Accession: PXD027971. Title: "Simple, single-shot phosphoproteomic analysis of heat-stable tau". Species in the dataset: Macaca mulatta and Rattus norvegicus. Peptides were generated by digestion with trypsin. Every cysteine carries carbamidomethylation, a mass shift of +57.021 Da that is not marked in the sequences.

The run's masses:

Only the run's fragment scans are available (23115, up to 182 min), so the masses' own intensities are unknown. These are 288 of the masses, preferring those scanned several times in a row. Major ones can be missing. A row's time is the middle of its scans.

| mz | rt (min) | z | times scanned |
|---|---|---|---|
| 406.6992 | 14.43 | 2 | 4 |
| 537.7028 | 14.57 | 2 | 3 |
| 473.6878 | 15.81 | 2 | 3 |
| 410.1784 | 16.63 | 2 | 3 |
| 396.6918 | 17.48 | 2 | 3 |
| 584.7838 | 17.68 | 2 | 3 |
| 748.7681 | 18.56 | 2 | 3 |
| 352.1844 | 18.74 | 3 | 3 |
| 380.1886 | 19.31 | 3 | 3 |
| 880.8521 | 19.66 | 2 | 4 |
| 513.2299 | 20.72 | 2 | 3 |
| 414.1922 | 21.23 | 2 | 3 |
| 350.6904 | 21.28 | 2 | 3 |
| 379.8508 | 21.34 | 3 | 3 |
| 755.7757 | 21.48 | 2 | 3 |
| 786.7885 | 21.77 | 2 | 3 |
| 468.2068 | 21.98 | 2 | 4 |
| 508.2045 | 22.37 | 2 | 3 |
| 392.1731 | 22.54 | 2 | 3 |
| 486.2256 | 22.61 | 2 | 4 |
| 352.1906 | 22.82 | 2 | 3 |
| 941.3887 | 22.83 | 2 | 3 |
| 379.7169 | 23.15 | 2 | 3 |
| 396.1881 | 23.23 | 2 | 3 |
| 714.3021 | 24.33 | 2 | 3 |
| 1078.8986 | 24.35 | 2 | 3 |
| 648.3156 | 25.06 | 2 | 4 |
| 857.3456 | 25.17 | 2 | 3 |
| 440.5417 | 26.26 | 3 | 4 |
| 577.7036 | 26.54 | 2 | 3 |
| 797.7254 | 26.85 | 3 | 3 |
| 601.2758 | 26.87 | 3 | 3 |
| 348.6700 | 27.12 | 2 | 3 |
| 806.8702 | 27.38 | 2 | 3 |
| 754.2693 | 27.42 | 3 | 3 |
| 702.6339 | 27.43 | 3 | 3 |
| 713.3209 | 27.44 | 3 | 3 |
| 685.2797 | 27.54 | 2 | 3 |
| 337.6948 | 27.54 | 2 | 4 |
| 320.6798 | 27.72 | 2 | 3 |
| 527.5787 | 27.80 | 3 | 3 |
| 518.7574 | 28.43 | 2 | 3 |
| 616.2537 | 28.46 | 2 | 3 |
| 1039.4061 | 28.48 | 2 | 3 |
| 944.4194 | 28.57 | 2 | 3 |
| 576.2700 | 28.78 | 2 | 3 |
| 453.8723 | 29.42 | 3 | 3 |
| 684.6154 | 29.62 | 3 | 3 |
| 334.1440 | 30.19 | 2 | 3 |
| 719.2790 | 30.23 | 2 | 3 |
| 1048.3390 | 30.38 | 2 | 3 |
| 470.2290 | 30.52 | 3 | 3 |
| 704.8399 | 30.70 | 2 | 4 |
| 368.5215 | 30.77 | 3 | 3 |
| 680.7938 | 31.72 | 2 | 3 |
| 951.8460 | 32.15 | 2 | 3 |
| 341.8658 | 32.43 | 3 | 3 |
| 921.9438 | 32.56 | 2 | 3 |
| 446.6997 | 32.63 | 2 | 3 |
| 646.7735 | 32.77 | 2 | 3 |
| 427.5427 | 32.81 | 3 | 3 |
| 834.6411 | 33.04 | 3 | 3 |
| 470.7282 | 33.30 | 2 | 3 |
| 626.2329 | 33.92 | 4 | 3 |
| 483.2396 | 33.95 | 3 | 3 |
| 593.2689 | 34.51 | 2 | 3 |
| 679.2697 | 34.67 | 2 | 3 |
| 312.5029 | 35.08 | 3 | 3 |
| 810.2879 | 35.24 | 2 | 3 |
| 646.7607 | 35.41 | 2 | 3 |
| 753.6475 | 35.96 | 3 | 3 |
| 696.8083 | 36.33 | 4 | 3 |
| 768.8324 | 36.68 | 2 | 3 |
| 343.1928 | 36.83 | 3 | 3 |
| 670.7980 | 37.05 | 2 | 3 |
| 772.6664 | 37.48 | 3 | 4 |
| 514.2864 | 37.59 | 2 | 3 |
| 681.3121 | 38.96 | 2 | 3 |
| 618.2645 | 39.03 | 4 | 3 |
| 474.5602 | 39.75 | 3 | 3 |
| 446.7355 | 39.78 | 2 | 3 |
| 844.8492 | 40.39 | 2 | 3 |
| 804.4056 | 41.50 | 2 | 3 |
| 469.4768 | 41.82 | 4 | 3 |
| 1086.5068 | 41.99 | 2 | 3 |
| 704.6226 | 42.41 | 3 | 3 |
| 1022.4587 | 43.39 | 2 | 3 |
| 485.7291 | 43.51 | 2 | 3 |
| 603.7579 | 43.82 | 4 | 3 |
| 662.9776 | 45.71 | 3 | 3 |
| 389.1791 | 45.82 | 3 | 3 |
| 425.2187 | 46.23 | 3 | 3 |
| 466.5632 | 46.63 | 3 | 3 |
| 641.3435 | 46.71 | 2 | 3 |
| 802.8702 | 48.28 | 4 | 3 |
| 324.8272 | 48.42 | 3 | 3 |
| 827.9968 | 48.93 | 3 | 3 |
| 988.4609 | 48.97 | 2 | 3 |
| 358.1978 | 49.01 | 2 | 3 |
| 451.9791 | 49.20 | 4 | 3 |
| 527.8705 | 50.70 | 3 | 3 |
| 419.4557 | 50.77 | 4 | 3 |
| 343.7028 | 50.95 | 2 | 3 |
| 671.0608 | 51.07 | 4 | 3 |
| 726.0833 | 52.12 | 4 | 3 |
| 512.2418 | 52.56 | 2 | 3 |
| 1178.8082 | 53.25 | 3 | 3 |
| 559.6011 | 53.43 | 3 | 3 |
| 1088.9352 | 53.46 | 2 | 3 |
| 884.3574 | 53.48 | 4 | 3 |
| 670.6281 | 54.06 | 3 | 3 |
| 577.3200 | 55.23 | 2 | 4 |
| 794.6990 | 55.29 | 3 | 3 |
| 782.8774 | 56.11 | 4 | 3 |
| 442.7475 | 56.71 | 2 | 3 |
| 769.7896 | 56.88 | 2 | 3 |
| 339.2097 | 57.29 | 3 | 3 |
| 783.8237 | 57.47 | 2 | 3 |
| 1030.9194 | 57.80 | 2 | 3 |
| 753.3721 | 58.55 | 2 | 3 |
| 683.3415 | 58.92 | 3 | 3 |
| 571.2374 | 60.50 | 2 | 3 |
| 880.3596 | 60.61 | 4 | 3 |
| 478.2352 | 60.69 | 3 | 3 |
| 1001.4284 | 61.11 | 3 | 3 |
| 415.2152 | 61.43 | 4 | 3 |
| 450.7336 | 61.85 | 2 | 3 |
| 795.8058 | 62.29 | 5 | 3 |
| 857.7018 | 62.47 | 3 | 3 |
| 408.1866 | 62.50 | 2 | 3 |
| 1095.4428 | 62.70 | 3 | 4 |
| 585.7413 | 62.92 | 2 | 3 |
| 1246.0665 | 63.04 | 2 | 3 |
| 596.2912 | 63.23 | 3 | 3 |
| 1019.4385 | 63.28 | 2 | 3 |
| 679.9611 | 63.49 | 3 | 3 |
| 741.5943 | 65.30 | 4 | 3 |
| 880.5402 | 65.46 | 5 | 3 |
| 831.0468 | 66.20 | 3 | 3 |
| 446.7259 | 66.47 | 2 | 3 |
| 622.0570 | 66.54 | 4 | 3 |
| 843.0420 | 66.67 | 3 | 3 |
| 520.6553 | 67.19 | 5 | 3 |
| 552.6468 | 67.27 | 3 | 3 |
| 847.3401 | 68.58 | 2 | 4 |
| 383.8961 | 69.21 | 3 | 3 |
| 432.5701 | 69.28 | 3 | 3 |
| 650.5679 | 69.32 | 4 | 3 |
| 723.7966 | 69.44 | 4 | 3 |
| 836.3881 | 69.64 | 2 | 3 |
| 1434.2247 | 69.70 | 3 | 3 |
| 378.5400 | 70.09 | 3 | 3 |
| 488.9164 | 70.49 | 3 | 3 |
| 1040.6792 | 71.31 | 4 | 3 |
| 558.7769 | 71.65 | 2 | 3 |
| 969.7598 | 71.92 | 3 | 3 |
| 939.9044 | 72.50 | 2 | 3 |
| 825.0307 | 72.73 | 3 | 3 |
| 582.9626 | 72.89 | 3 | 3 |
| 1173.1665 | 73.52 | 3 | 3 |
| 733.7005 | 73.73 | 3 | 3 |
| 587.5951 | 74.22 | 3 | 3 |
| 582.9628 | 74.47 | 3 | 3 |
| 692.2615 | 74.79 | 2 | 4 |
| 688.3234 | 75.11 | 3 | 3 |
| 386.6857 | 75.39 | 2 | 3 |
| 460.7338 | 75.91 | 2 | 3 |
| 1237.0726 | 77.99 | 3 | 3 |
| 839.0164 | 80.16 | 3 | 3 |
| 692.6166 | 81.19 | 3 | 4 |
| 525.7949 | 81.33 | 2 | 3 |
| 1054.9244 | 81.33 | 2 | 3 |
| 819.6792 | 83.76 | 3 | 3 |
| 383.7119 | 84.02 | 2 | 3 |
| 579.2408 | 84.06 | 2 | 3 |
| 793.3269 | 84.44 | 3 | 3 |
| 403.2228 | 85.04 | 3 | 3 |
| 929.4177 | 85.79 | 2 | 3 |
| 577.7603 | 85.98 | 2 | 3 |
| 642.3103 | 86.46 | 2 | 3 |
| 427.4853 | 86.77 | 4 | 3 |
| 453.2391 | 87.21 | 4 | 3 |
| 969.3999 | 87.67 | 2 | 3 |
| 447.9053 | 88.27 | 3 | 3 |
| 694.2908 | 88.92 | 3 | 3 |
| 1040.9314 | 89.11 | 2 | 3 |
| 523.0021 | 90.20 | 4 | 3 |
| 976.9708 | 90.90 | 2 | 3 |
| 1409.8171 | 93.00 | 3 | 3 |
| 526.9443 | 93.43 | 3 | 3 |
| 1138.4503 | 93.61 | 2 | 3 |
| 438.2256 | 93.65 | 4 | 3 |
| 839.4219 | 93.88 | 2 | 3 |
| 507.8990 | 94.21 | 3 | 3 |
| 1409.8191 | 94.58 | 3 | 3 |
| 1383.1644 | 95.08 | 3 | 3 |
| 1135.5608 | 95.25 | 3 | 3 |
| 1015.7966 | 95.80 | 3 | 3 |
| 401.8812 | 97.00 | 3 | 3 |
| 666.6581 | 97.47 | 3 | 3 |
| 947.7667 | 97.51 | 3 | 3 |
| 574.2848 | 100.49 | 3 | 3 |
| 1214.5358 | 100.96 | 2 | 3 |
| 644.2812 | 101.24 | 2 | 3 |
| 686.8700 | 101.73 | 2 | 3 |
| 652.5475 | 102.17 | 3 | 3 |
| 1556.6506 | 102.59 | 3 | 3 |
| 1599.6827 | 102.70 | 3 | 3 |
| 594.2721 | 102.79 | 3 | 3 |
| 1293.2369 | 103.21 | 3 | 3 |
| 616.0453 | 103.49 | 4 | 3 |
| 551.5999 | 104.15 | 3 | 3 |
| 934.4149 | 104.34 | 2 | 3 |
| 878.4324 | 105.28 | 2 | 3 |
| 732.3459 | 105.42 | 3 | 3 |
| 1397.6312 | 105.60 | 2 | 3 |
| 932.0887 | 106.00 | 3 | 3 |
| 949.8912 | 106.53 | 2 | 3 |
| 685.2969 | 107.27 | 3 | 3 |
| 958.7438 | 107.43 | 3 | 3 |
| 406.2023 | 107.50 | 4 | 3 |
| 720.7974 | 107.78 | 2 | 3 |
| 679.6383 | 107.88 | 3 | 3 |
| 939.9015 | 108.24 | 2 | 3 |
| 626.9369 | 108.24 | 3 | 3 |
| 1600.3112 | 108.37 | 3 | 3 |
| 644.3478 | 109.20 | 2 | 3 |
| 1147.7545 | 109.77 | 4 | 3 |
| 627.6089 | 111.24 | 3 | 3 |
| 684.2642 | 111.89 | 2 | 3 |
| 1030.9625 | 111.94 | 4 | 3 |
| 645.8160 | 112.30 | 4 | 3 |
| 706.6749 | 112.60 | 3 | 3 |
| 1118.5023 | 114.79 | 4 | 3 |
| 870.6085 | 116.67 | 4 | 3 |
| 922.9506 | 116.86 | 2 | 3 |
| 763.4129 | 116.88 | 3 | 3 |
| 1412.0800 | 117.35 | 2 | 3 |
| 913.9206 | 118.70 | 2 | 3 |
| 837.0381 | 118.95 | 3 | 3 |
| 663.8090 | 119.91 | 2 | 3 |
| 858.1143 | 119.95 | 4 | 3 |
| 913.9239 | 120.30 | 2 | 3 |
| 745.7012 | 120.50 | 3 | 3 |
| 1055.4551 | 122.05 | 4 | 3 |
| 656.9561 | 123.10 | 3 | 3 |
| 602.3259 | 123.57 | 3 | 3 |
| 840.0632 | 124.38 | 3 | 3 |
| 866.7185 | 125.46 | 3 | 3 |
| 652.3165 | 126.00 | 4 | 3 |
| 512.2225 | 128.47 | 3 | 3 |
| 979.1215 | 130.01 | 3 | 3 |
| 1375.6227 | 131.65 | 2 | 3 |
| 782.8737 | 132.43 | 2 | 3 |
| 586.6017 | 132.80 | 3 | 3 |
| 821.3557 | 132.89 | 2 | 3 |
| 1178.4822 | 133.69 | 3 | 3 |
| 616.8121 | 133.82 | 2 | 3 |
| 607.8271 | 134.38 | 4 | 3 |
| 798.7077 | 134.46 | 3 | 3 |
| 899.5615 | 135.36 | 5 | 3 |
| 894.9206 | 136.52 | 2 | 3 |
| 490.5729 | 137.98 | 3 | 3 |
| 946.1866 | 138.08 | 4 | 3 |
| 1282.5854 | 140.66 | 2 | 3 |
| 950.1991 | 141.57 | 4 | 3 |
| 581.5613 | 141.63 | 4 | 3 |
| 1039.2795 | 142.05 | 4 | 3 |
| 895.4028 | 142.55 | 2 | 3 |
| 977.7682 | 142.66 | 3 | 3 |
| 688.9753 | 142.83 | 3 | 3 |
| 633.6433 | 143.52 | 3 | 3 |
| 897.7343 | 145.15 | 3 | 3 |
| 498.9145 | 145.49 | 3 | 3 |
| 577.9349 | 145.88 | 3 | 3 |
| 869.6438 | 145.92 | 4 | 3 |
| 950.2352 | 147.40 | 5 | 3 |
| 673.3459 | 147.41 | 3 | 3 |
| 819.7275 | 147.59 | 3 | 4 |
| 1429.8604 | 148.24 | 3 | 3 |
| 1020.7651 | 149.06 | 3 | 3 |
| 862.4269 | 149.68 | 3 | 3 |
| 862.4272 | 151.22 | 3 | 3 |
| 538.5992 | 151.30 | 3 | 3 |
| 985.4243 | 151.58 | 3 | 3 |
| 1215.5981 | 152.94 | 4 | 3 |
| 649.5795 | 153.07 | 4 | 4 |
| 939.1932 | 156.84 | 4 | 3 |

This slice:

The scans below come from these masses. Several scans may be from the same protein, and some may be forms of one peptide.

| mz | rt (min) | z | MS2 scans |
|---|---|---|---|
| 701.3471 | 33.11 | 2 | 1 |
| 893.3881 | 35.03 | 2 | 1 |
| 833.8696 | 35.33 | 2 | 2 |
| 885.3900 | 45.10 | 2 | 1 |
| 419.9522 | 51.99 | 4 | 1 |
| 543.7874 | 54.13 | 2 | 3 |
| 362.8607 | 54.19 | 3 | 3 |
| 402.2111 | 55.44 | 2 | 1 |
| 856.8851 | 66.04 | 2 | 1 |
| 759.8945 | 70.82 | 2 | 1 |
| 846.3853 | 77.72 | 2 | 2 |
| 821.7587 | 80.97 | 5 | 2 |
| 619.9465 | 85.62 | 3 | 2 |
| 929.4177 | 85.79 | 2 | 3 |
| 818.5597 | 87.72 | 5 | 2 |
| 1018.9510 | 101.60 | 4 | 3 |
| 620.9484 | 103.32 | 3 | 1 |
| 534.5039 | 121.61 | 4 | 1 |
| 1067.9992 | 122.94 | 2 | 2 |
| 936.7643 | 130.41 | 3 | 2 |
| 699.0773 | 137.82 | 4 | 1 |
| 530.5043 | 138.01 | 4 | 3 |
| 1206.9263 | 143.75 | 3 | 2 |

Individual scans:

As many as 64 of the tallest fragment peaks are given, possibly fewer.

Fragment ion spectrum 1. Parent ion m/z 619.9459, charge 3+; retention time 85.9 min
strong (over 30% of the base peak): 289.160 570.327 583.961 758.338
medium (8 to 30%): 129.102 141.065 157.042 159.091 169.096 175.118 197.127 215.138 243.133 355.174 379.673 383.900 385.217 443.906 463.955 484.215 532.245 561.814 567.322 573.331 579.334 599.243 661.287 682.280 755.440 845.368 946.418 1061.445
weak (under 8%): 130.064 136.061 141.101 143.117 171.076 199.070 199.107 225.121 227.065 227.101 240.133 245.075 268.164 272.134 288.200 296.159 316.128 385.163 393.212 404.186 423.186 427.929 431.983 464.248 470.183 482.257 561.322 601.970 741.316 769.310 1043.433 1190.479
What each peak is: 175.118 [y1], 289.160 [y2], 404.186 [y3], 532.245 [y4], 661.287 [y5], 758.338 [y6], 379.673 [y6^2+], 845.368 [y7], 423.186 [y7^2+], 946.418 [y8], 1061.445 [y9], 1190.479 [y10], 243.133 [b2], 482.257 [b5], 272.134 [y2-NH3], 741.316 [y6-NH3], 1043.433 [y9-H2O], 225.121 [b2-H2O], 296.159 [b3-H2O], 393.212 [b4-H2O], 464.248 [b5-H2O], 215.138 [a2], 240.133 [internal APA], 355.174 [internal PAW], 470.183 [internal PEQD], 484.215 [internal PAWE], 599.243 [internal PAWED], 159.091 [W immonium]
Suggested sequence: ELAPAWEDTSPEQDNR
P(correct): 99%

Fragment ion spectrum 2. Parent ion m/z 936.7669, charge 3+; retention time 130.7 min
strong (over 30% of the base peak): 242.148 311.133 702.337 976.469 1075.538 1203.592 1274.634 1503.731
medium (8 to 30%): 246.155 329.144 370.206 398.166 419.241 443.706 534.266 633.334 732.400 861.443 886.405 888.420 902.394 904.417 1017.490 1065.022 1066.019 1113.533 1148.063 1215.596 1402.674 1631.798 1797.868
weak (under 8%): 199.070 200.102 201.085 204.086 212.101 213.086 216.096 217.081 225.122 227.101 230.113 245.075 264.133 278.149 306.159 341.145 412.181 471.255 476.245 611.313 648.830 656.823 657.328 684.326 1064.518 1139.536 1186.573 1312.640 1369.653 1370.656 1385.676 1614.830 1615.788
What each peak is: 246.155 [y2], 476.245 [y4], 702.337 [y6], 904.417 [y7], 1017.490 [y8], 1215.596 [y10], 1312.640 [y11], 656.823 [y11^2+], 1369.653 [y12], 1797.868 [y16], 1065.022 [y19^2+], 201.085 [b2], 329.144 [b3], 230.113 [y4-NH3^2+], 684.326 [y6-H2O], 886.405 [y7-H2O], 443.706 [y7-H2O^2+], 1148.063 [y21-H2O^2+], 311.133 [b3-H2O], 398.166 [b4-H3PO4], 611.313 [internal PPTLW[Oxidation]], 657.328 [y11^2+ isotope], 1370.656 [y12 isotope]
Suggested sequence: EAQS[Phospho]PSPPHPISMGPPTLW[Oxidation]PETEAR
P(correct): 85%
Not ruled out: EAQSPS[Phospho]PPHPISM[Oxidation]GPPTLWPETEAR - 5%
The fragments leave the site open.

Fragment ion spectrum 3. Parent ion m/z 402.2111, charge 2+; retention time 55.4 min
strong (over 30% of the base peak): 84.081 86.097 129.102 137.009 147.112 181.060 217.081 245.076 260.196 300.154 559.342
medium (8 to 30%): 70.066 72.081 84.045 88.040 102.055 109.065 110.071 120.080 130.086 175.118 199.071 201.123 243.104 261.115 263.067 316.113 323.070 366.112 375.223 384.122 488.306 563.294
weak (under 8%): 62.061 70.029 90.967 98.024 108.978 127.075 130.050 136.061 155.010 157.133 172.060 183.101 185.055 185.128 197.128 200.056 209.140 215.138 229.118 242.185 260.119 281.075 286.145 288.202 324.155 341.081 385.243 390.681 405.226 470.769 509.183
What each peak is: 147.112 [y1], 260.196 [y2], 375.223 [y3], 488.306 [y4], 559.342 [y5], 245.076 [b2], 316.113 [b3], 129.102 [y1-H2O], 130.086 [y1-NH3], 242.185 [y2-H2O], 88.040 [a1], 217.081 [a2], 157.133 [internal AL-CO], 185.128 [internal AL], 201.123 [internal LD-CO], 229.118 [internal LD], 300.154 [internal ALD], 84.045 [E-H2O immonium], 84.081 [K-NH3 immonium], 86.097 [L/I immonium], 102.055 [E immonium]
Suggested sequence: DEALDIK
P(correct): 75%

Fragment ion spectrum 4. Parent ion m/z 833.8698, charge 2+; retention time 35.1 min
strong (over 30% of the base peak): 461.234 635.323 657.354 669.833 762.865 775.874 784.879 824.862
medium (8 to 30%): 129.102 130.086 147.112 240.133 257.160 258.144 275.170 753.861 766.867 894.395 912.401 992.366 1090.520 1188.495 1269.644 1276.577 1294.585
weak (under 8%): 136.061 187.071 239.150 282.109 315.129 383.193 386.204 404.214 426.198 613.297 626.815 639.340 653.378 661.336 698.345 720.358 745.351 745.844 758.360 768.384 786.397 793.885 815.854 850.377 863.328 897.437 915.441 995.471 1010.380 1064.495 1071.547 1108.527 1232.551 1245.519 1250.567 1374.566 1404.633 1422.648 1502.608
What each peak is: 147.112 [y1], 275.170 [y2], 404.214 [y3], 461.234 [y4], 657.354 [y6], 786.397 [y7], 915.441 [y8], 1071.547 [y9], 1269.644 [y11], 635.323 [y11^2+], 1010.380 [b8], 129.102 [y1-H2O], 130.086 [y1-NH3], 257.160 [y2-H2O], 258.144 [y2-NH3], 386.204 [y3-H2O], 639.340 [y6-H2O], 768.384 [y7-H2O], 626.815 [y11-NH3^2+], 669.833 [y12-H3PO4^2+], 720.358 [y13-H3PO4^2+], 863.328 [b7-H2O], 912.401 [b8-H3PO4], 992.366 [b8-H2O], 1108.527 [b10-H3PO4], 1188.495 [b10-H2O], 1245.519 [b11-H2O], 1294.585 [b12-H3PO4], 1422.648 [b13-H3PO4], 1502.608 [b13-H2O], 784.879 [precursor-H3PO4^2+], 824.862 [precursor-H2O^2+], 187.071 [internal GE], 315.129 [internal GEQ], 383.193 [internal EPVG]
Suggested sequence: ETS[Phospho]PTREEPVGEQK
P(correct): 98%

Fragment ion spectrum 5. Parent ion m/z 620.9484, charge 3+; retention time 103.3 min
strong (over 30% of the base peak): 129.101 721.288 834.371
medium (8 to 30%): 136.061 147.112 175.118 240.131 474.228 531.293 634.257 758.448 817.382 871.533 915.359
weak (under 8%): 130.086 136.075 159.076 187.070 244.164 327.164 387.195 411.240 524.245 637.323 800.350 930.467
What each peak is: 175.118 [y1], 387.195 [y3], 474.228 [y4], 634.257 [y5], 721.288 [y6], 834.371 [y7], 531.293 [b6-H3PO4]
Suggested sequence: GPS[Phospho]PPLNGNILSCSPDR
P(correct): 90%

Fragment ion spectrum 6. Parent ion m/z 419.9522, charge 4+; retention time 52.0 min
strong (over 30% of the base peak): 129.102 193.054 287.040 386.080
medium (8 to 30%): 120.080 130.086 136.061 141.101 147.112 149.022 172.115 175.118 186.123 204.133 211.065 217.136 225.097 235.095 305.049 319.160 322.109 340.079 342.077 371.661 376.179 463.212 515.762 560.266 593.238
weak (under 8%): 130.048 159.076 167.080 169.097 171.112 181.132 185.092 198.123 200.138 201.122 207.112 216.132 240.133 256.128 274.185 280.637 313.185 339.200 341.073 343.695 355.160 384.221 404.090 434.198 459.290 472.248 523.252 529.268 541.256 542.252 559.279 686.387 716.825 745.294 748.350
What each peak is: 147.112 [y1], 204.133 [y2], 319.160 [y3], 376.179 [y4], 463.212 [y5], 560.266 [y6], 280.637 [y6^2+], 748.350 [y8], 216.132 [b2], 313.185 [b3], 384.221 [b4], 129.102 [y1-H2O], 130.086 [y1-NH3], 186.123 [y2-H2O], 542.252 [y6-H2O], 434.198 [y9-H2O^2+], 198.123 [b2-H2O], 541.256 [b6-NH3], 256.128 [internal SPA], 120.080 [F immonium]
Suggested sequence: KSPASSFSHSTPSGN[Deamidated]GK
P(correct): 99%

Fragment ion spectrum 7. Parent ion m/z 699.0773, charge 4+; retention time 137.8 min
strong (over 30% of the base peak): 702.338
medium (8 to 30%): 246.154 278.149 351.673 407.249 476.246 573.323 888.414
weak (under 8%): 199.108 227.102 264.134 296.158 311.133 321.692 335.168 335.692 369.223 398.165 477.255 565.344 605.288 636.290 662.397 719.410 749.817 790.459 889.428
What each peak is: 246.154 [y2], 476.246 [y4], 605.288 [y5], 702.338 [y6], 351.673 [y6^2+], 888.414 [y7], 311.133 [b3-H2O], 398.165 [b4-H3PO4], 199.108 [internal PT], 227.102 [internal PE], 278.149 [internal PPT-H2O], 296.158 [internal PPT]
Suggested sequence: EAQS[Phospho]PSPPHPISMGPPTLWPETEAR via the M+1 peak
P(correct): 40%
Not ruled out: EAQSPS[Phospho]PPHPISMGPPTLWPETEAR via the M+1 peak - 35%; EAQSPSPPHPIS[Phospho]MGPPTLWPETEAR via the M+1 peak - 10%; EAQSPSPPHPISMGPPT[Phospho]LWPETEAR via the M+1 peak - 5%
The fragments leave the site open.

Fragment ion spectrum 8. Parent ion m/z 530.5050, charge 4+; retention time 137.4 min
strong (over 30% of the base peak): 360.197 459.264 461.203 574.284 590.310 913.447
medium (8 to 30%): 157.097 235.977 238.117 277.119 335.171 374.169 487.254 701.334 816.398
What each peak is: 360.197 [y3], 459.264 [y4], 590.310 [y5], 816.398 [y7], 913.447 [y8], 461.203 [b4], 574.284 [b5], 701.334 [y6-H2O], 157.097 [a2], 277.119 [internal FE], 374.169 [internal PFE], 487.254 [internal PFEI]
Suggested sequence: SPFEIIS[Phospho]PPASPPEMVGQR
P(correct): 55%
Not ruled out: SPFEIISPPAS[Phospho]PPEMVGQR - 35%
The fragments leave the site open.

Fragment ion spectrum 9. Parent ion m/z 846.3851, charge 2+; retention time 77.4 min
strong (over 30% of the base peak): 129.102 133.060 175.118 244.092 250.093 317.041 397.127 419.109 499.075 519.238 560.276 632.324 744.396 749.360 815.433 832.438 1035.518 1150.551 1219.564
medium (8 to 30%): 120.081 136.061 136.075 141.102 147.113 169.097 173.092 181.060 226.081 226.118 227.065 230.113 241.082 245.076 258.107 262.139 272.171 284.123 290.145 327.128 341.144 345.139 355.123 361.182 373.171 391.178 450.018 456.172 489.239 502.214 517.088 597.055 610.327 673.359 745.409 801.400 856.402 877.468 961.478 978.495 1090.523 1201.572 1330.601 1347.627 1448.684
What each peak is: 147.113 [y1], 262.139 [y2], 391.178 [y3], 519.238 [y4], 632.324 [y5], 745.409 [y6], 832.438 [y7], 961.478 [y8], 1090.523 [y9], 1219.564 [y10], 1347.627 [y11], 1448.684 [y12], 244.092 [b2], 345.139 [b3], 129.102 [y1-H2O], 373.171 [y3-H2O], 502.214 [y4-NH3], 1330.601 [y11-NH3], 226.081 [b2-H2O], 227.065 [b2-NH3], 327.128 [b3-H2O], 456.172 [b4-NH3]
Suggested sequence: DQTQEQ[Deamidated]ESLLQEDK
P(correct): 99%

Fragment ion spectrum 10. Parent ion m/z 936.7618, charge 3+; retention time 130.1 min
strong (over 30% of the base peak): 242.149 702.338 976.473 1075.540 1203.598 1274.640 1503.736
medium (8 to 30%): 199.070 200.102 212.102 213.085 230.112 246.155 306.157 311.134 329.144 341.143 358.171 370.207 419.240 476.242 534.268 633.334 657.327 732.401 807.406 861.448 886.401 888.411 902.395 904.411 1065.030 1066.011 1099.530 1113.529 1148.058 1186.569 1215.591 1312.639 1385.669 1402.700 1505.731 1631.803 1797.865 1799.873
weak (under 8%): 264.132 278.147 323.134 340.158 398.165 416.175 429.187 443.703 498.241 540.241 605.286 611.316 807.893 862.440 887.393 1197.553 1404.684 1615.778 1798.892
The same precursor as scan 2. A modification may sit on another residue here, which would move the fragments between the two sites. Recurring here: that scan's y2, y4, y6, y7, y10, y11, y16 and y19^2+.
What each peak is: 246.155 [y2], 476.242 [y4], 605.286 [y5], 702.338 [y6], 904.411 [y7], 1215.591 [y10], 1312.639 [y11], 1797.865 [y16], 1065.030 [y19^2+], 329.144 [b3], 416.175 [b4], 358.171 [y3-NH3], 230.112 [y4-NH3^2+], 886.401 [y7-H2O], 887.393 [y7-NH3], 443.703 [y7-H2O^2+], 1099.530 [y20-H3PO4^2+], 1148.058 [y21-H3PO4^2+], 311.134 [b3-H2O], 398.165 [b4-H2O], 611.316 [internal PPTLW[Oxidation]]
Suggested sequence: EAQSPS[Phospho]PPHPISMGPPTLW[Oxidation]PETEAR
P(correct): 95%

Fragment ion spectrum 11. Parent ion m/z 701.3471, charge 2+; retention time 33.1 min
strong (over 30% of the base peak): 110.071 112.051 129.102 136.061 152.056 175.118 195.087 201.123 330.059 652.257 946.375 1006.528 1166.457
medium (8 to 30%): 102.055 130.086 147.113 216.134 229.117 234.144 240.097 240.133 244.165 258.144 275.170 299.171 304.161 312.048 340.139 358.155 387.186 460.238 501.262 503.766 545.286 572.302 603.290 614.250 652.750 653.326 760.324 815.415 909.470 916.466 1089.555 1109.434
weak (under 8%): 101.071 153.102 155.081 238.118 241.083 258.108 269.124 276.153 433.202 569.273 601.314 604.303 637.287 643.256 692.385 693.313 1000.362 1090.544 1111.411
What each peak is: 147.113 [y1], 275.170 [y2], 501.262 [y4], 572.302 [y5], 815.415 [y7], 916.466 [y8], 229.117 [b2], 358.155 [b3], 129.102 [y1-H2O], 130.086 [y1-NH3], 258.144 [y2-NH3], 387.186 [y3-NH3], 201.123 [a2], 101.071 [Q immonium], 102.055 [E immonium]
Suggested sequence: DLEQTDKAPEQK
P(correct): 99%

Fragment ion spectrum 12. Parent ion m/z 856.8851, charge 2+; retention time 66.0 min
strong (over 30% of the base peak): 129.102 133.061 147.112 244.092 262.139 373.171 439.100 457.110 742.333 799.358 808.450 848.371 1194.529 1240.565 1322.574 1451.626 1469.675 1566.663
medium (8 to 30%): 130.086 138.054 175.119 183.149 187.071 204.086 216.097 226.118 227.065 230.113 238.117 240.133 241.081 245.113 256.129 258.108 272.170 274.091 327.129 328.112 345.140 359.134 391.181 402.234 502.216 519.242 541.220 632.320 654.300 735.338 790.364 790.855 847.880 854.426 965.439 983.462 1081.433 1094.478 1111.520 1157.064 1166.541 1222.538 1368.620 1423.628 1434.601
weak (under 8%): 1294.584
Against scan 9, this peptide measures about 21.00 Da heavier. Recurring here: scan 9's b2, b3, y1, y2, y3, y4 and y5. Moved by the same mass: scan 9's y9 to 1111.520, y10 to 1240.565, y11 to 1368.620, y12 to 1469.675.
What each peak is: 147.112 [y1], 262.139 [y2], 391.181 [y3], 519.242 [y4], 632.320 [y5], 983.462 [y8], 1111.520 [y9], 1240.565 [y10], 1368.620 [y11], 1469.675 [y12], 735.338 [y12^2+], 799.358 [y13^2+], 244.092 [b2], 345.140 [b3], 1081.433 [b9], 1194.529 [b10], 1322.574 [b11], 1451.626 [b12], 1566.663 [b13], 129.102 [y1-H2O], 130.086 [y1-NH3], 245.113 [y2-NH3], 373.171 [y3-H2O], 502.216 [y4-NH3], 965.439 [y8-H2O], 1222.538 [y10-H2O], 790.364 [y13-H2O^2+], 790.855 [y13-NH3^2+], 227.065 [b2-NH3], 327.129 [b3-H2O], 328.112 [b3-NH3], 1434.601 [b12-NH3], 216.097 [a2], 1294.584 [a11], 1423.628 [a12], 847.880 [precursor-H2O^2+], 848.371 [precursor-NH3^2+], 230.113 [internal QT], 258.108 [internal QE]
Suggested sequence: DQTQEQESLLQEDK with a sodium ion in place of a proton (+21.982 Da) (unlocalised)
P(correct): 90%

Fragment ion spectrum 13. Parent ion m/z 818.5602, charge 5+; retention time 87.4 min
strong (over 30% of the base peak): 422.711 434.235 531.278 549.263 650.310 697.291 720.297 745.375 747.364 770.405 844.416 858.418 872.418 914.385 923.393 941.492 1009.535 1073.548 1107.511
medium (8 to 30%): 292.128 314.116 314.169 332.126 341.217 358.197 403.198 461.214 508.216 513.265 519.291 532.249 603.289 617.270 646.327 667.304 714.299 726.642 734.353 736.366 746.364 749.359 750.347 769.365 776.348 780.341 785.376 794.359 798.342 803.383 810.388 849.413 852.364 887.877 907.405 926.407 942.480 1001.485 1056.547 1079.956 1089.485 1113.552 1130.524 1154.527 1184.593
What each peak is: 434.235 [y4], 549.263 [y5], 650.310 [y6], 747.364 [y7], 844.416 [y8], 422.711 [y8^2+], 794.359 [y15^2+], 907.405 [y17^2+], 667.304 [b6], 798.342 [b7], 926.407 [b8], 852.364 [b15^2+], 887.877 [b16^2+], 923.393 [b17^2+], 697.291 [b19^3+], 1113.552 [y11-H3PO4], 1184.593 [y12-H3PO4], 745.375 [y15-H3PO4^2+], 858.418 [y17-H3PO4^2+], 780.341 [b7-H2O], 914.385 [b17-H2O^2+], 1079.956 [b20-H2O^2+], 314.116 [internal PM[Oxidation]S-H2O], 332.126 [internal PM[Oxidation]S], 461.214 [internal PEPH], 532.249 [internal PEPHA], 603.289 [internal PEPHAA]
Suggested sequence: EETGHLMQAEDTSHHAAPM[Oxidation]SVPEPHAATVS[Phospho]PPTDGTTR
P(correct): 65%
Not ruled out: EETGHLMQAEDTSHHAAPM[Oxidation]SVPEPHAAT[Phospho]VSPPTDGTTR - 25%
The fragments leave the site open.

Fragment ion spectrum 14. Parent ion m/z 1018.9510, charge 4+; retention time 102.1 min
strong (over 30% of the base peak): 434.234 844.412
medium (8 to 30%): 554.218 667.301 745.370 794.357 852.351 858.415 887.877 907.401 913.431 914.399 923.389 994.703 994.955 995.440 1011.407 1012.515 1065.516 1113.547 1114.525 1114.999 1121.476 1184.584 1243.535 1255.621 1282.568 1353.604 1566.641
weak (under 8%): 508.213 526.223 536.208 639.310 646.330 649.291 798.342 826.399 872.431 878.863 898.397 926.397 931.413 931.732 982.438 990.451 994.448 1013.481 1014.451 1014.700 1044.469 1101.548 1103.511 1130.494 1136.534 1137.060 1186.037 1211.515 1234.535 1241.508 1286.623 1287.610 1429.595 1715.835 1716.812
What each peak is: 434.234 [y4], 844.412 [y8], 1011.407 [y9], 1211.515 [y11], 1282.568 [y12], 1353.604 [y13], 794.357 [y15^2+], 907.401 [y17^2+], 554.218 [b5], 667.301 [b6], 798.342 [b7], 926.397 [b8], 1241.508 [b11], 1429.595 [b13], 1566.641 [b14], 852.351 [b15^2+], 887.877 [b16^2+], 923.389 [b17^2+], 1130.494 [b21^2+], 1243.535 [b23^2+], 826.399 [y8-H2O], 913.431 [y9-H3PO4], 1012.515 [y10-H3PO4], 1113.547 [y11-H3PO4], 1184.584 [y12-H3PO4], 1255.621 [y13-H3PO4], 745.370 [y15-H3PO4^2+], 1715.835 [y17-H3PO4], 858.415 [y17-H3PO4^2+], 898.397 [y17-H2O^2+], 1065.516 [y21-H3PO4^2+], 1136.534 [y23-H3PO4^2+], 536.208 [b5-H2O], 649.291 [b6-H2O], 878.863 [b16-H2O^2+], 914.399 [b17-H2O^2+], 1121.476 [b21-H2O^2+], 1234.535 [b23-H2O^2+], 526.223 [a5], 639.310 [a6], 994.448 [precursor-H3PO4^4+], 1014.451 [precursor-H2O^4+], 1014.700 [precursor-NH3^4+], 994.703 [precursor-H3PO4^4+ isotope], 994.955 [precursor-H3PO4^4+ 2nd isotope]
Suggested sequence: EETGHLMQAEDTSHHAAPMSVPEPHAATVS[Phospho]PPTDGTTR
P(correct): 99%

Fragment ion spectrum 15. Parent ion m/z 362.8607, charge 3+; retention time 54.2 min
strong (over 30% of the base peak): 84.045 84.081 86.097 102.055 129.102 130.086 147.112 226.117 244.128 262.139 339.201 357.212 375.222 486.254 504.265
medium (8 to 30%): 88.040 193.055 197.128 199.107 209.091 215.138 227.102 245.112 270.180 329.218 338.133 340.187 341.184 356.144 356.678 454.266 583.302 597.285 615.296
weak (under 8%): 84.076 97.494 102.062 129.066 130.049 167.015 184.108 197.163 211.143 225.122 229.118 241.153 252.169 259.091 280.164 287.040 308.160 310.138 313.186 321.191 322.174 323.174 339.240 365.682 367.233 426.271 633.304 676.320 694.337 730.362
What each peak is: 147.112 [y1], 262.139 [y2], 375.222 [y3], 504.265 [y4], 633.304 [y5], 730.362 [y6], 365.682 [y6^2+], 244.128 [b2], 357.212 [b3], 454.266 [b4], 583.302 [b5], 356.678 [b6^2+], 129.102 [y1-H2O], 130.086 [y1-NH3], 245.112 [y2-NH3], 486.254 [y4-H2O], 615.296 [y5-H2O], 226.117 [b2-H2O], 227.102 [b2-NH3], 339.201 [b3-H2O], 340.187 [b3-NH3], 694.337 [b6-H2O], 88.040 [a1], 329.218 [a3], 426.271 [a4], 211.143 [internal IP], 229.118 [internal ID], 259.091 [internal EE], 338.133 [internal PEE-H2O], 339.240 [internal KIP], 356.144 [internal PEE], 84.045 [E-H2O immonium], 84.081 [K-NH3 immonium], 86.097 [L/I immonium], 102.055 [E immonium]
Suggested sequence: DKIPEEIDK
P(correct): 99%

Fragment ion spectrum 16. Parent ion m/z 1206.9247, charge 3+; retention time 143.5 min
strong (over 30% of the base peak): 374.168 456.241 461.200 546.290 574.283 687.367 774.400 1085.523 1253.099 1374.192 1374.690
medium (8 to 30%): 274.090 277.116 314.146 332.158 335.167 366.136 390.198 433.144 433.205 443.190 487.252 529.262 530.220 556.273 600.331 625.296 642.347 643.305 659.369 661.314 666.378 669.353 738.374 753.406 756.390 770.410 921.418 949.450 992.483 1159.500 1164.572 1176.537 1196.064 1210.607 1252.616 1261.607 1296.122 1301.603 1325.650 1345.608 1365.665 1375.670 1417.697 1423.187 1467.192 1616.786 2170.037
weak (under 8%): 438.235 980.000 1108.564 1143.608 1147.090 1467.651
What each peak is: 456.241 [y4], 666.378 [y6], 753.406 [y7], 1164.572 [y11], 980.000 [y19^2+], 1423.187 [y27^2+], 332.158 [b3], 461.200 [b4], 574.283 [b5], 687.367 [b6], 774.400 [b7], 438.235 [y4-H2O], 1325.650 [y26-H3PO4^2+], 1374.192 [y27-H3PO4^2+], 1417.697 [y28-H3PO4^2+], 314.146 [b3-H2O], 443.190 [b4-H2O], 556.273 [b5-H2O], 669.353 [b6-H2O], 756.390 [b7-H2O], 1108.564 [b11-H3PO4], 1296.122 [b25-H2O^2+], 433.205 [a4], 546.290 [a5], 659.369 [a6], 277.116 [internal FE], 374.168 [internal PFE], 390.198 [internal FEI], 433.144 [internal PPAS[Phospho]], 487.252 [internal PFEI], 600.331 [internal PFEII], 1374.690 [y27-H3PO4^2+ isotope]
Suggested sequence: SPFEIISPPAS[Phospho]PPEMVGQRVPSAPGQESPIPDPK
P(correct): 45%
Not ruled out: SPFEIISPPASPPEMVGQRVPS[Phospho]APGQESPIPDPK - 40%
The fragments leave the site open.

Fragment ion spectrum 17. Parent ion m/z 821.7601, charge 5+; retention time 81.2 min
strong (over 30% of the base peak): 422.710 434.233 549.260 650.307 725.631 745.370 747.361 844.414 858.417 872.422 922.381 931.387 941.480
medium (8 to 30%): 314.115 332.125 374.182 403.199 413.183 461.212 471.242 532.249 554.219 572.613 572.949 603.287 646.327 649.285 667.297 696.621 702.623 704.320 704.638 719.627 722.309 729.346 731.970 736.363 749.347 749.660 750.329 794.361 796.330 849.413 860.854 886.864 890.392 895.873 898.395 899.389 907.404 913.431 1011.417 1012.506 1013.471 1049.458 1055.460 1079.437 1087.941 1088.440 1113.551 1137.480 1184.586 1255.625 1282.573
Compared with scan 14, the neutral mass is about 31.99 Da heavier. Recurring here: that scan's b5, b6, y4, y8, y9, y12, y15^2+ and y17^2+.
What each peak is: 434.233 [y4], 549.260 [y5], 650.307 [y6], 747.361 [y7], 374.182 [y7^2+], 844.414 [y8], 422.710 [y8^2+], 1011.417 [y9], 1282.573 [y12], 794.361 [y15^2+], 907.404 [y17^2+], 554.219 [b5], 667.297 [b6], 895.873 [b16^2+], 931.387 [b17^2+], 702.623 [b19^3+], 729.346 [y7-H2O], 913.431 [y9-H3PO4], 1012.506 [y10-H3PO4], 1113.551 [y11-H3PO4], 1184.586 [y12-H3PO4], 1255.625 [y13-H3PO4], 745.370 [y15-H3PO4^2+], 858.417 [y17-H3PO4^2+], 898.395 [y17-H2O^2+], 649.285 [b6-H2O], 796.330 [b7-H2O], 886.864 [b16-H2O^2+], 922.381 [b17-H2O^2+], 1087.941 [b20-H2O^2+], 1088.440 [b20-NH3^2+], 1137.480 [b21-H2O^2+], 314.115 [internal PM[Oxidation]S-H2O], 332.125 [internal PM[Oxidation]S], 461.212 [internal PEPH], 532.249 [internal PEPHA], 603.287 [internal PEPHAA]
Suggested sequence: EETGHLM[Oxidation]QAEDTSHHAAPM[Oxidation]SVPEPHAATVS[Phospho]PPTDGTTR
P(correct): 90%

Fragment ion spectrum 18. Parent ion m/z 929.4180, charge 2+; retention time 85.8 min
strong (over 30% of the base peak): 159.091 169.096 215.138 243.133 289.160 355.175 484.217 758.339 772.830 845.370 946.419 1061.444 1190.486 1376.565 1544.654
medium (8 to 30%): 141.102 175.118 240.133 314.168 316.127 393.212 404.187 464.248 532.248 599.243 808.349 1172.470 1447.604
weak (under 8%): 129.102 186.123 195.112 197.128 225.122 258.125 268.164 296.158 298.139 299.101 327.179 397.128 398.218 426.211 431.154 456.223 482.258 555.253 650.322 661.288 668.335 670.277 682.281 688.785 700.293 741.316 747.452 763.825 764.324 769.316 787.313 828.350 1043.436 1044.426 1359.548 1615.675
The same neutral mass as scan 1, in a different charge state and at about the same time. Recurring here: scan 1's y3, y4, y5, y6, y7, y8, y9 and y10.
What each peak is: 175.118 [y1], 289.160 [y2], 404.187 [y3], 532.248 [y4], 661.288 [y5], 758.339 [y6], 845.370 [y7], 946.419 [y8], 1061.444 [y9], 1190.486 [y10], 1376.565 [y11], 688.785 [y11^2+], 1447.604 [y12], 1544.654 [y13], 772.830 [y13^2+], 808.349 [y14^2+], 243.133 [b2], 314.168 [b3], 482.258 [b5], 668.335 [b6], 741.316 [y6-NH3], 828.350 [y7-NH3], 1043.436 [y9-H2O], 1044.426 [y9-NH3], 1172.470 [y10-H2O], 1359.548 [y11-NH3], 763.825 [y13-H2O^2+], 764.324 [y13-NH3^2+], 225.122 [b2-H2O], 296.158 [b3-H2O], 393.212 [b4-H2O], 464.248 [b5-H2O], 650.322 [b6-H2O], 215.138 [a2], 141.102 [internal AP-CO], 169.096 [internal AP], 240.133 [internal APA], 258.125 [internal AW], 316.127 [internal WE], 355.175 [internal PAW], 426.211 [internal APAW], 431.154 [internal WED], 484.217 [internal PAWE], 599.243 [internal PAWED], 700.293 [internal PAWEDT], 159.091 [W immonium]
Suggested sequence: ELAPAWEDTSPEQDNR
P(correct): 99%

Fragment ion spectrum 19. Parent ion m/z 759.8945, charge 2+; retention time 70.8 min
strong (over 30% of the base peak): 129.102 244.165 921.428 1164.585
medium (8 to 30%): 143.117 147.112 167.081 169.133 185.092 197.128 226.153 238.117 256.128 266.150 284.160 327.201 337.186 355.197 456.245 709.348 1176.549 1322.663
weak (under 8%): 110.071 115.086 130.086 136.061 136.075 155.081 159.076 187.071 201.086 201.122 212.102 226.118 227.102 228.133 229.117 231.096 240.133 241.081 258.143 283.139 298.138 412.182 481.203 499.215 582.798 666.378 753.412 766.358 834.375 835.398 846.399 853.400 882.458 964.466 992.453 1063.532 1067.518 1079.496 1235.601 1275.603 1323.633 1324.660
What each peak is: 147.112 [y1], 244.165 [y2], 456.245 [y4], 666.378 [y6], 753.412 [y7], 882.458 [y8], 1164.585 [y11], 582.798 [y11^2+], 1322.663 [y13], 197.128 [b2], 284.160 [b3], 355.197 [b4], 853.400 [b9], 1063.532 [b11], 1275.603 [b13], 129.102 [y1-H2O], 130.086 [y1-NH3], 226.153 [y2-H2O], 266.150 [b3-H2O], 337.186 [b4-H2O], 835.398 [b9-H2O], 169.133 [a2], 327.201 [a4], 155.081 [internal PG], 159.076 [internal SA], 167.081 [internal PS-H2O], 185.092 [internal PS], 226.118 [internal APG], 238.117 [internal PSA-H2O], 256.128 [internal PSA], 283.139 [internal PGQ], 412.182 [internal PGQE], 499.215 [internal PGQES]
Suggested sequence: VPSAPGQESPIPDPK
P(correct): 99%

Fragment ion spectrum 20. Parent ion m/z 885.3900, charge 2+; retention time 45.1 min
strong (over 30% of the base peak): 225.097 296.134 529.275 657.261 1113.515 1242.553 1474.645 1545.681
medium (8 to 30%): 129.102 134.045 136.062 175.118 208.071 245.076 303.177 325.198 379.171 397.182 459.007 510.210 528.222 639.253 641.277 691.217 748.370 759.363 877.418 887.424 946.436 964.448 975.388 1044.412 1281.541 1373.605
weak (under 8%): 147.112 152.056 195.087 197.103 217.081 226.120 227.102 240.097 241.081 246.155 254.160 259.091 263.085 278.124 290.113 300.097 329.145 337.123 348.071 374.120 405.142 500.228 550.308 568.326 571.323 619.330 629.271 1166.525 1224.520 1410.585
What each peak is: 175.118 [y1], 303.177 [y2], 529.275 [y4], 759.363 [y6], 887.424 [y7], 1113.515 [y9], 1242.553 [y10], 1373.605 [y11], 1474.645 [y12], 1545.681 [y13], 225.097 [b2], 296.134 [b3], 397.182 [b4], 528.222 [b5], 657.261 [b6], 278.124 [b3-H2O], 379.171 [b4-H2O], 510.210 [b5-H2O], 639.253 [b6-H2O], 197.103 [a2], 500.228 [a5], 629.271 [a6], 227.102 [internal EP]
Suggested sequence: SHATMEPEQTEPEQR
P(correct): 99%

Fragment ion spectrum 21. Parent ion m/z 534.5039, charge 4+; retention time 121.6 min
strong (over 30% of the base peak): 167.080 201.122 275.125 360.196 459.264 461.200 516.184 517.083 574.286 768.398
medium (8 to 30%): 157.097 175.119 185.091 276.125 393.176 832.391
What each peak is: 175.119 [y1], 360.196 [y3], 459.264 [y4], 832.391 [y7], 185.091 [b2], 461.200 [b4], 574.286 [b5], 768.398 [y7-CH4SO], 167.080 [b2-H2O], 157.097 [a2]
Suggested sequence: SPFEIIS[Phospho]PPASPPEM[Oxidation]VGQR
P(correct): 50%
Not ruled out: SPFEIISPPAS[Phospho]PPEM[Oxidation]VGQR - 40%
The fragments leave the site open.

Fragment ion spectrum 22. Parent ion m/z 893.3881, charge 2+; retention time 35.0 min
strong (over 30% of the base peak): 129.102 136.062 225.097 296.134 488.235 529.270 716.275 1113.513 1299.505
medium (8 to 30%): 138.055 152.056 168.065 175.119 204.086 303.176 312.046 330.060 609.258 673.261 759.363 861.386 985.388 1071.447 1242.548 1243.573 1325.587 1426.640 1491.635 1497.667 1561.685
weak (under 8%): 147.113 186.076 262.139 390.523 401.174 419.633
Compared with scan 20, this peptide measures about 16.00 Da heavier. The peaks in common include that scan's b2, b3, y1, y2, y4, y6, y9 and y10. Moved by the same mass: that scan's b6 to 673.261, y13 to 1561.685.
What each peak is: 175.119 [y1], 303.176 [y2], 529.270 [y4], 759.363 [y6], 1113.513 [y9], 1242.548 [y10], 1561.685 [y13], 225.097 [b2], 296.134 [b3], 673.261 [b6], 1325.587 [y11-CH4SO], 1426.640 [y12-CH4SO], 1497.667 [y13-CH4SO], 609.258 [b6-CH4SO], 861.386 [precursor-CH4SO^2+]
Suggested sequence: SHATM[Oxidation]EPEQTEPEQR
P(correct): 99%
Likely also present: REDEGEPGDEGQPEDK (2+), giving 147.113 [y1], 262.139 [y2], 401.174 [b3], 488.235 [y4], 985.388 [b9], 1299.505 [b12]

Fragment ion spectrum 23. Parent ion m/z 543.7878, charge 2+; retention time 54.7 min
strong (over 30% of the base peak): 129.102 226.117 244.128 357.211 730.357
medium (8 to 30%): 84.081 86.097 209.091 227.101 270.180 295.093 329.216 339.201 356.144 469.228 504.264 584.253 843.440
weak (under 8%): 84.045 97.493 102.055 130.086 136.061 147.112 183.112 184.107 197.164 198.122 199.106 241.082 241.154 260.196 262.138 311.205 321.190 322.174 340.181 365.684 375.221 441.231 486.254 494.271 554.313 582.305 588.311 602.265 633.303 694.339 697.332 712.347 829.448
Same neutral mass as scan 15, in a different charge state and at about the same time. The peaks in common include scan 15's b3, y1, y2, y3, y4, y5, y6 and y6^2+.
What each peak is: 147.112 [y1], 262.138 [y2], 375.221 [y3], 504.264 [y4], 633.303 [y5], 730.357 [y6], 365.684 [y6^2+], 843.440 [y7], 244.128 [b2], 357.211 [b3], 712.347 [b6], 129.102 [y1-H2O], 130.086 [y1-NH3], 486.254 [y4-H2O], 226.117 [b2-H2O], 227.101 [b2-NH3], 339.201 [b3-H2O], 340.181 [b3-NH3], 694.339 [b6-H2O], 329.216 [a3], 356.144 [internal PEE], 469.228 [internal IPEE], 584.253 [internal PEEID], 84.045 [E-H2O immonium], 84.081 [K-NH3 immonium], 86.097 [L/I immonium], 102.055 [E immonium]
Suggested sequence: DKIPEEIDK
P(correct): 99%

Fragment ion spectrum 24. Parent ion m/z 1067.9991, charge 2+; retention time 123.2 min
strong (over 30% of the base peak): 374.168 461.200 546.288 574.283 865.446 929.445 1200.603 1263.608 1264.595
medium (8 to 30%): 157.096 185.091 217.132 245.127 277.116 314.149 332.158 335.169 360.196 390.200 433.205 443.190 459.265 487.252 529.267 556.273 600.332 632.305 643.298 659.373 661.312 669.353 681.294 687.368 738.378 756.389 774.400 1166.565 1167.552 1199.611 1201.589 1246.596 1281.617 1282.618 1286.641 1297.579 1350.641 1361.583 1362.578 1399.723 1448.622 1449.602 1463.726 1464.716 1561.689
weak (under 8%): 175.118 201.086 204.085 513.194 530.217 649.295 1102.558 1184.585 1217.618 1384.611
What each peak is: 175.118 [y1], 360.196 [y3], 459.265 [y4], 929.445 [y8], 1361.583 [y12], 681.294 [y12^2+], 1448.622 [y13], 1561.689 [y14], 185.091 [b2], 332.158 [b3], 461.200 [b4], 574.283 [b5], 687.368 [b6], 774.400 [b7], 865.446 [y8-CH4SO], 1166.565 [y11-H3PO4], 1263.608 [y12-H3PO4], 1297.579 [y12-CH4SO], 632.305 [y12-H3PO4^2+], 649.295 [y12-CH4SO^2+], 1350.641 [y13-H3PO4], 1384.611 [y13-CH4SO], 1463.726 [y14-H3PO4], 314.149 [b3-H2O], 443.190 [b4-H2O], 556.273 [b5-H2O], 669.353 [b6-H2O], 756.389 [b7-H2O], 157.096 [a2], 433.205 [a4], 546.288 [a5], 659.373 [a6], 217.132 [internal PF-CO], 245.127 [internal PF], 277.116 [internal FE], 374.168 [internal PFE], 390.200 [internal FEI], 487.252 [internal PFEI], 600.332 [internal PFEII], 1362.578 [y12 isotope]
Suggested sequence: SPFEIISPPAS[Phospho]PPEM[Oxidation]VGQR
P(correct): 99%

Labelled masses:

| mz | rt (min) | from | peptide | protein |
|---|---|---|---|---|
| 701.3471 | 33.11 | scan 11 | DLEQTDKAPEQK | Microtubule associated protein 1A (G7MX09) |
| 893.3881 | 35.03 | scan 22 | SHATM[Oxidation]EPEQTEPEQR | Microtubule associated protein 1A (G7MX09) |
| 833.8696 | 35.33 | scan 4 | ETS[Phospho]PTREEPVGEQK | Microtubule associated protein 1A (G7MX09) |
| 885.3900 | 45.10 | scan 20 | SHATMEPEQTEPEQR | Microtubule associated protein 1A (G7MX09) |
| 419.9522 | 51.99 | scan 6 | KSPASSFSHSTPSGN[Deamidated]GK | Microtubule associated protein 1A (G7MX09) |
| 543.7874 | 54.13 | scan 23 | DKIPEEIDK | Microtubule associated protein 1A (G7MX09) |
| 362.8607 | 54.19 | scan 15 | DKIPEEIDK | Microtubule associated protein 1A (G7MX09) |
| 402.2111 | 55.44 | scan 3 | DEALDIK (uncertain) | Microtubule associated protein 1A (G7MX09), if the peptide is right |
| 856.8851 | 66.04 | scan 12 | DQTQEQESLLQEDK with a sodium ion in place of a proton (+21.982 Da); the site is not settled | Microtubule associated protein 1A (G7MX09) |
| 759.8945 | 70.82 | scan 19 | VPSAPGQESPIPDPK | Microtubule associated protein 1A (G7MX09) |
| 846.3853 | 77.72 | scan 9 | DQTQEQ[Deamidated]ESLLQEDK | Microtubule associated protein 1A (G7MX09) |
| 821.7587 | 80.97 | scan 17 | EETGHLM[Oxidation]QAEDTSHHAAPM[Oxidation]SVPEPHAATVS[Phospho]PPTDGTTR | Microtubule associated protein 1A (G7MX09) |
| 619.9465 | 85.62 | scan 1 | ELAPAWEDTSPEQDNR | Microtubule associated protein 1A (G7MX09) |
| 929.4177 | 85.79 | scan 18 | ELAPAWEDTSPEQDNR | Microtubule associated protein 1A (G7MX09) |
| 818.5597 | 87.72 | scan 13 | EETGHLMQAEDTSHHAAPM[Oxidation]SVPEPHAATVS[Phospho]PPTDGTTR (site uncertain) | Microtubule associated protein 1A (G7MX09) |
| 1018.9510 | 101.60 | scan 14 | EETGHLMQAEDTSHHAAPMSVPEPHAATVS[Phospho]PPTDGTTR | Microtubule associated protein 1A (G7MX09) |
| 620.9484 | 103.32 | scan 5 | GPS[Phospho]PPLNGNILSCSPDR | Microtubule associated protein 1A (G7MX09) |
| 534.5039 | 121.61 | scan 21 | SPFEIIS[Phospho]PPASPPEM[Oxidation]VGQR (site uncertain) | Microtubule associated protein 1A (G7MX09) |
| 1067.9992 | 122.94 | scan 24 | SPFEIISPPAS[Phospho]PPEM[Oxidation]VGQR | Microtubule associated protein 1A (G7MX09) |
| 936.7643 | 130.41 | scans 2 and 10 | EAQSPS[Phospho]PPHPISMGPPTLW[Oxidation]PETEAR | Microtubule associated protein 1A (G7MX09) |
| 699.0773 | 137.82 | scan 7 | EAQS[Phospho]PSPPHPISMGPPTLWPETEAR via the M+1 peak (site uncertain) | Microtubule associated protein 1A (G7MX09) |
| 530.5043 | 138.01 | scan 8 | SPFEIIS[Phospho]PPASPPEMVGQR (site uncertain) | Microtubule associated protein 1A (G7MX09) |
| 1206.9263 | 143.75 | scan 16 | SPFEIISPPAS[Phospho]PPEMVGQRVPSAPGQESPIPDPK (site uncertain) | Microtubule associated protein 1A (G7MX09) |

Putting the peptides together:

- Scans 1, 2, 4, 5, 6, 7, 8, 9, 10, 11, 12, 13, 14, 15, 16, 17, 18, 19, 20, 21, 22, 23 and 24: 13 peptides of Microtubule associated protein 1A (EGK_17426, G7MX09). These scans cover residues 1473-1510, 1525-1541, 1770-1778, 1803-1814, 1857-1870, 1933-1962, 2072-2105, 2221-2235, 2353-2369 and 2402-2426 of its 2992 residues. Scan 3 may belong here too.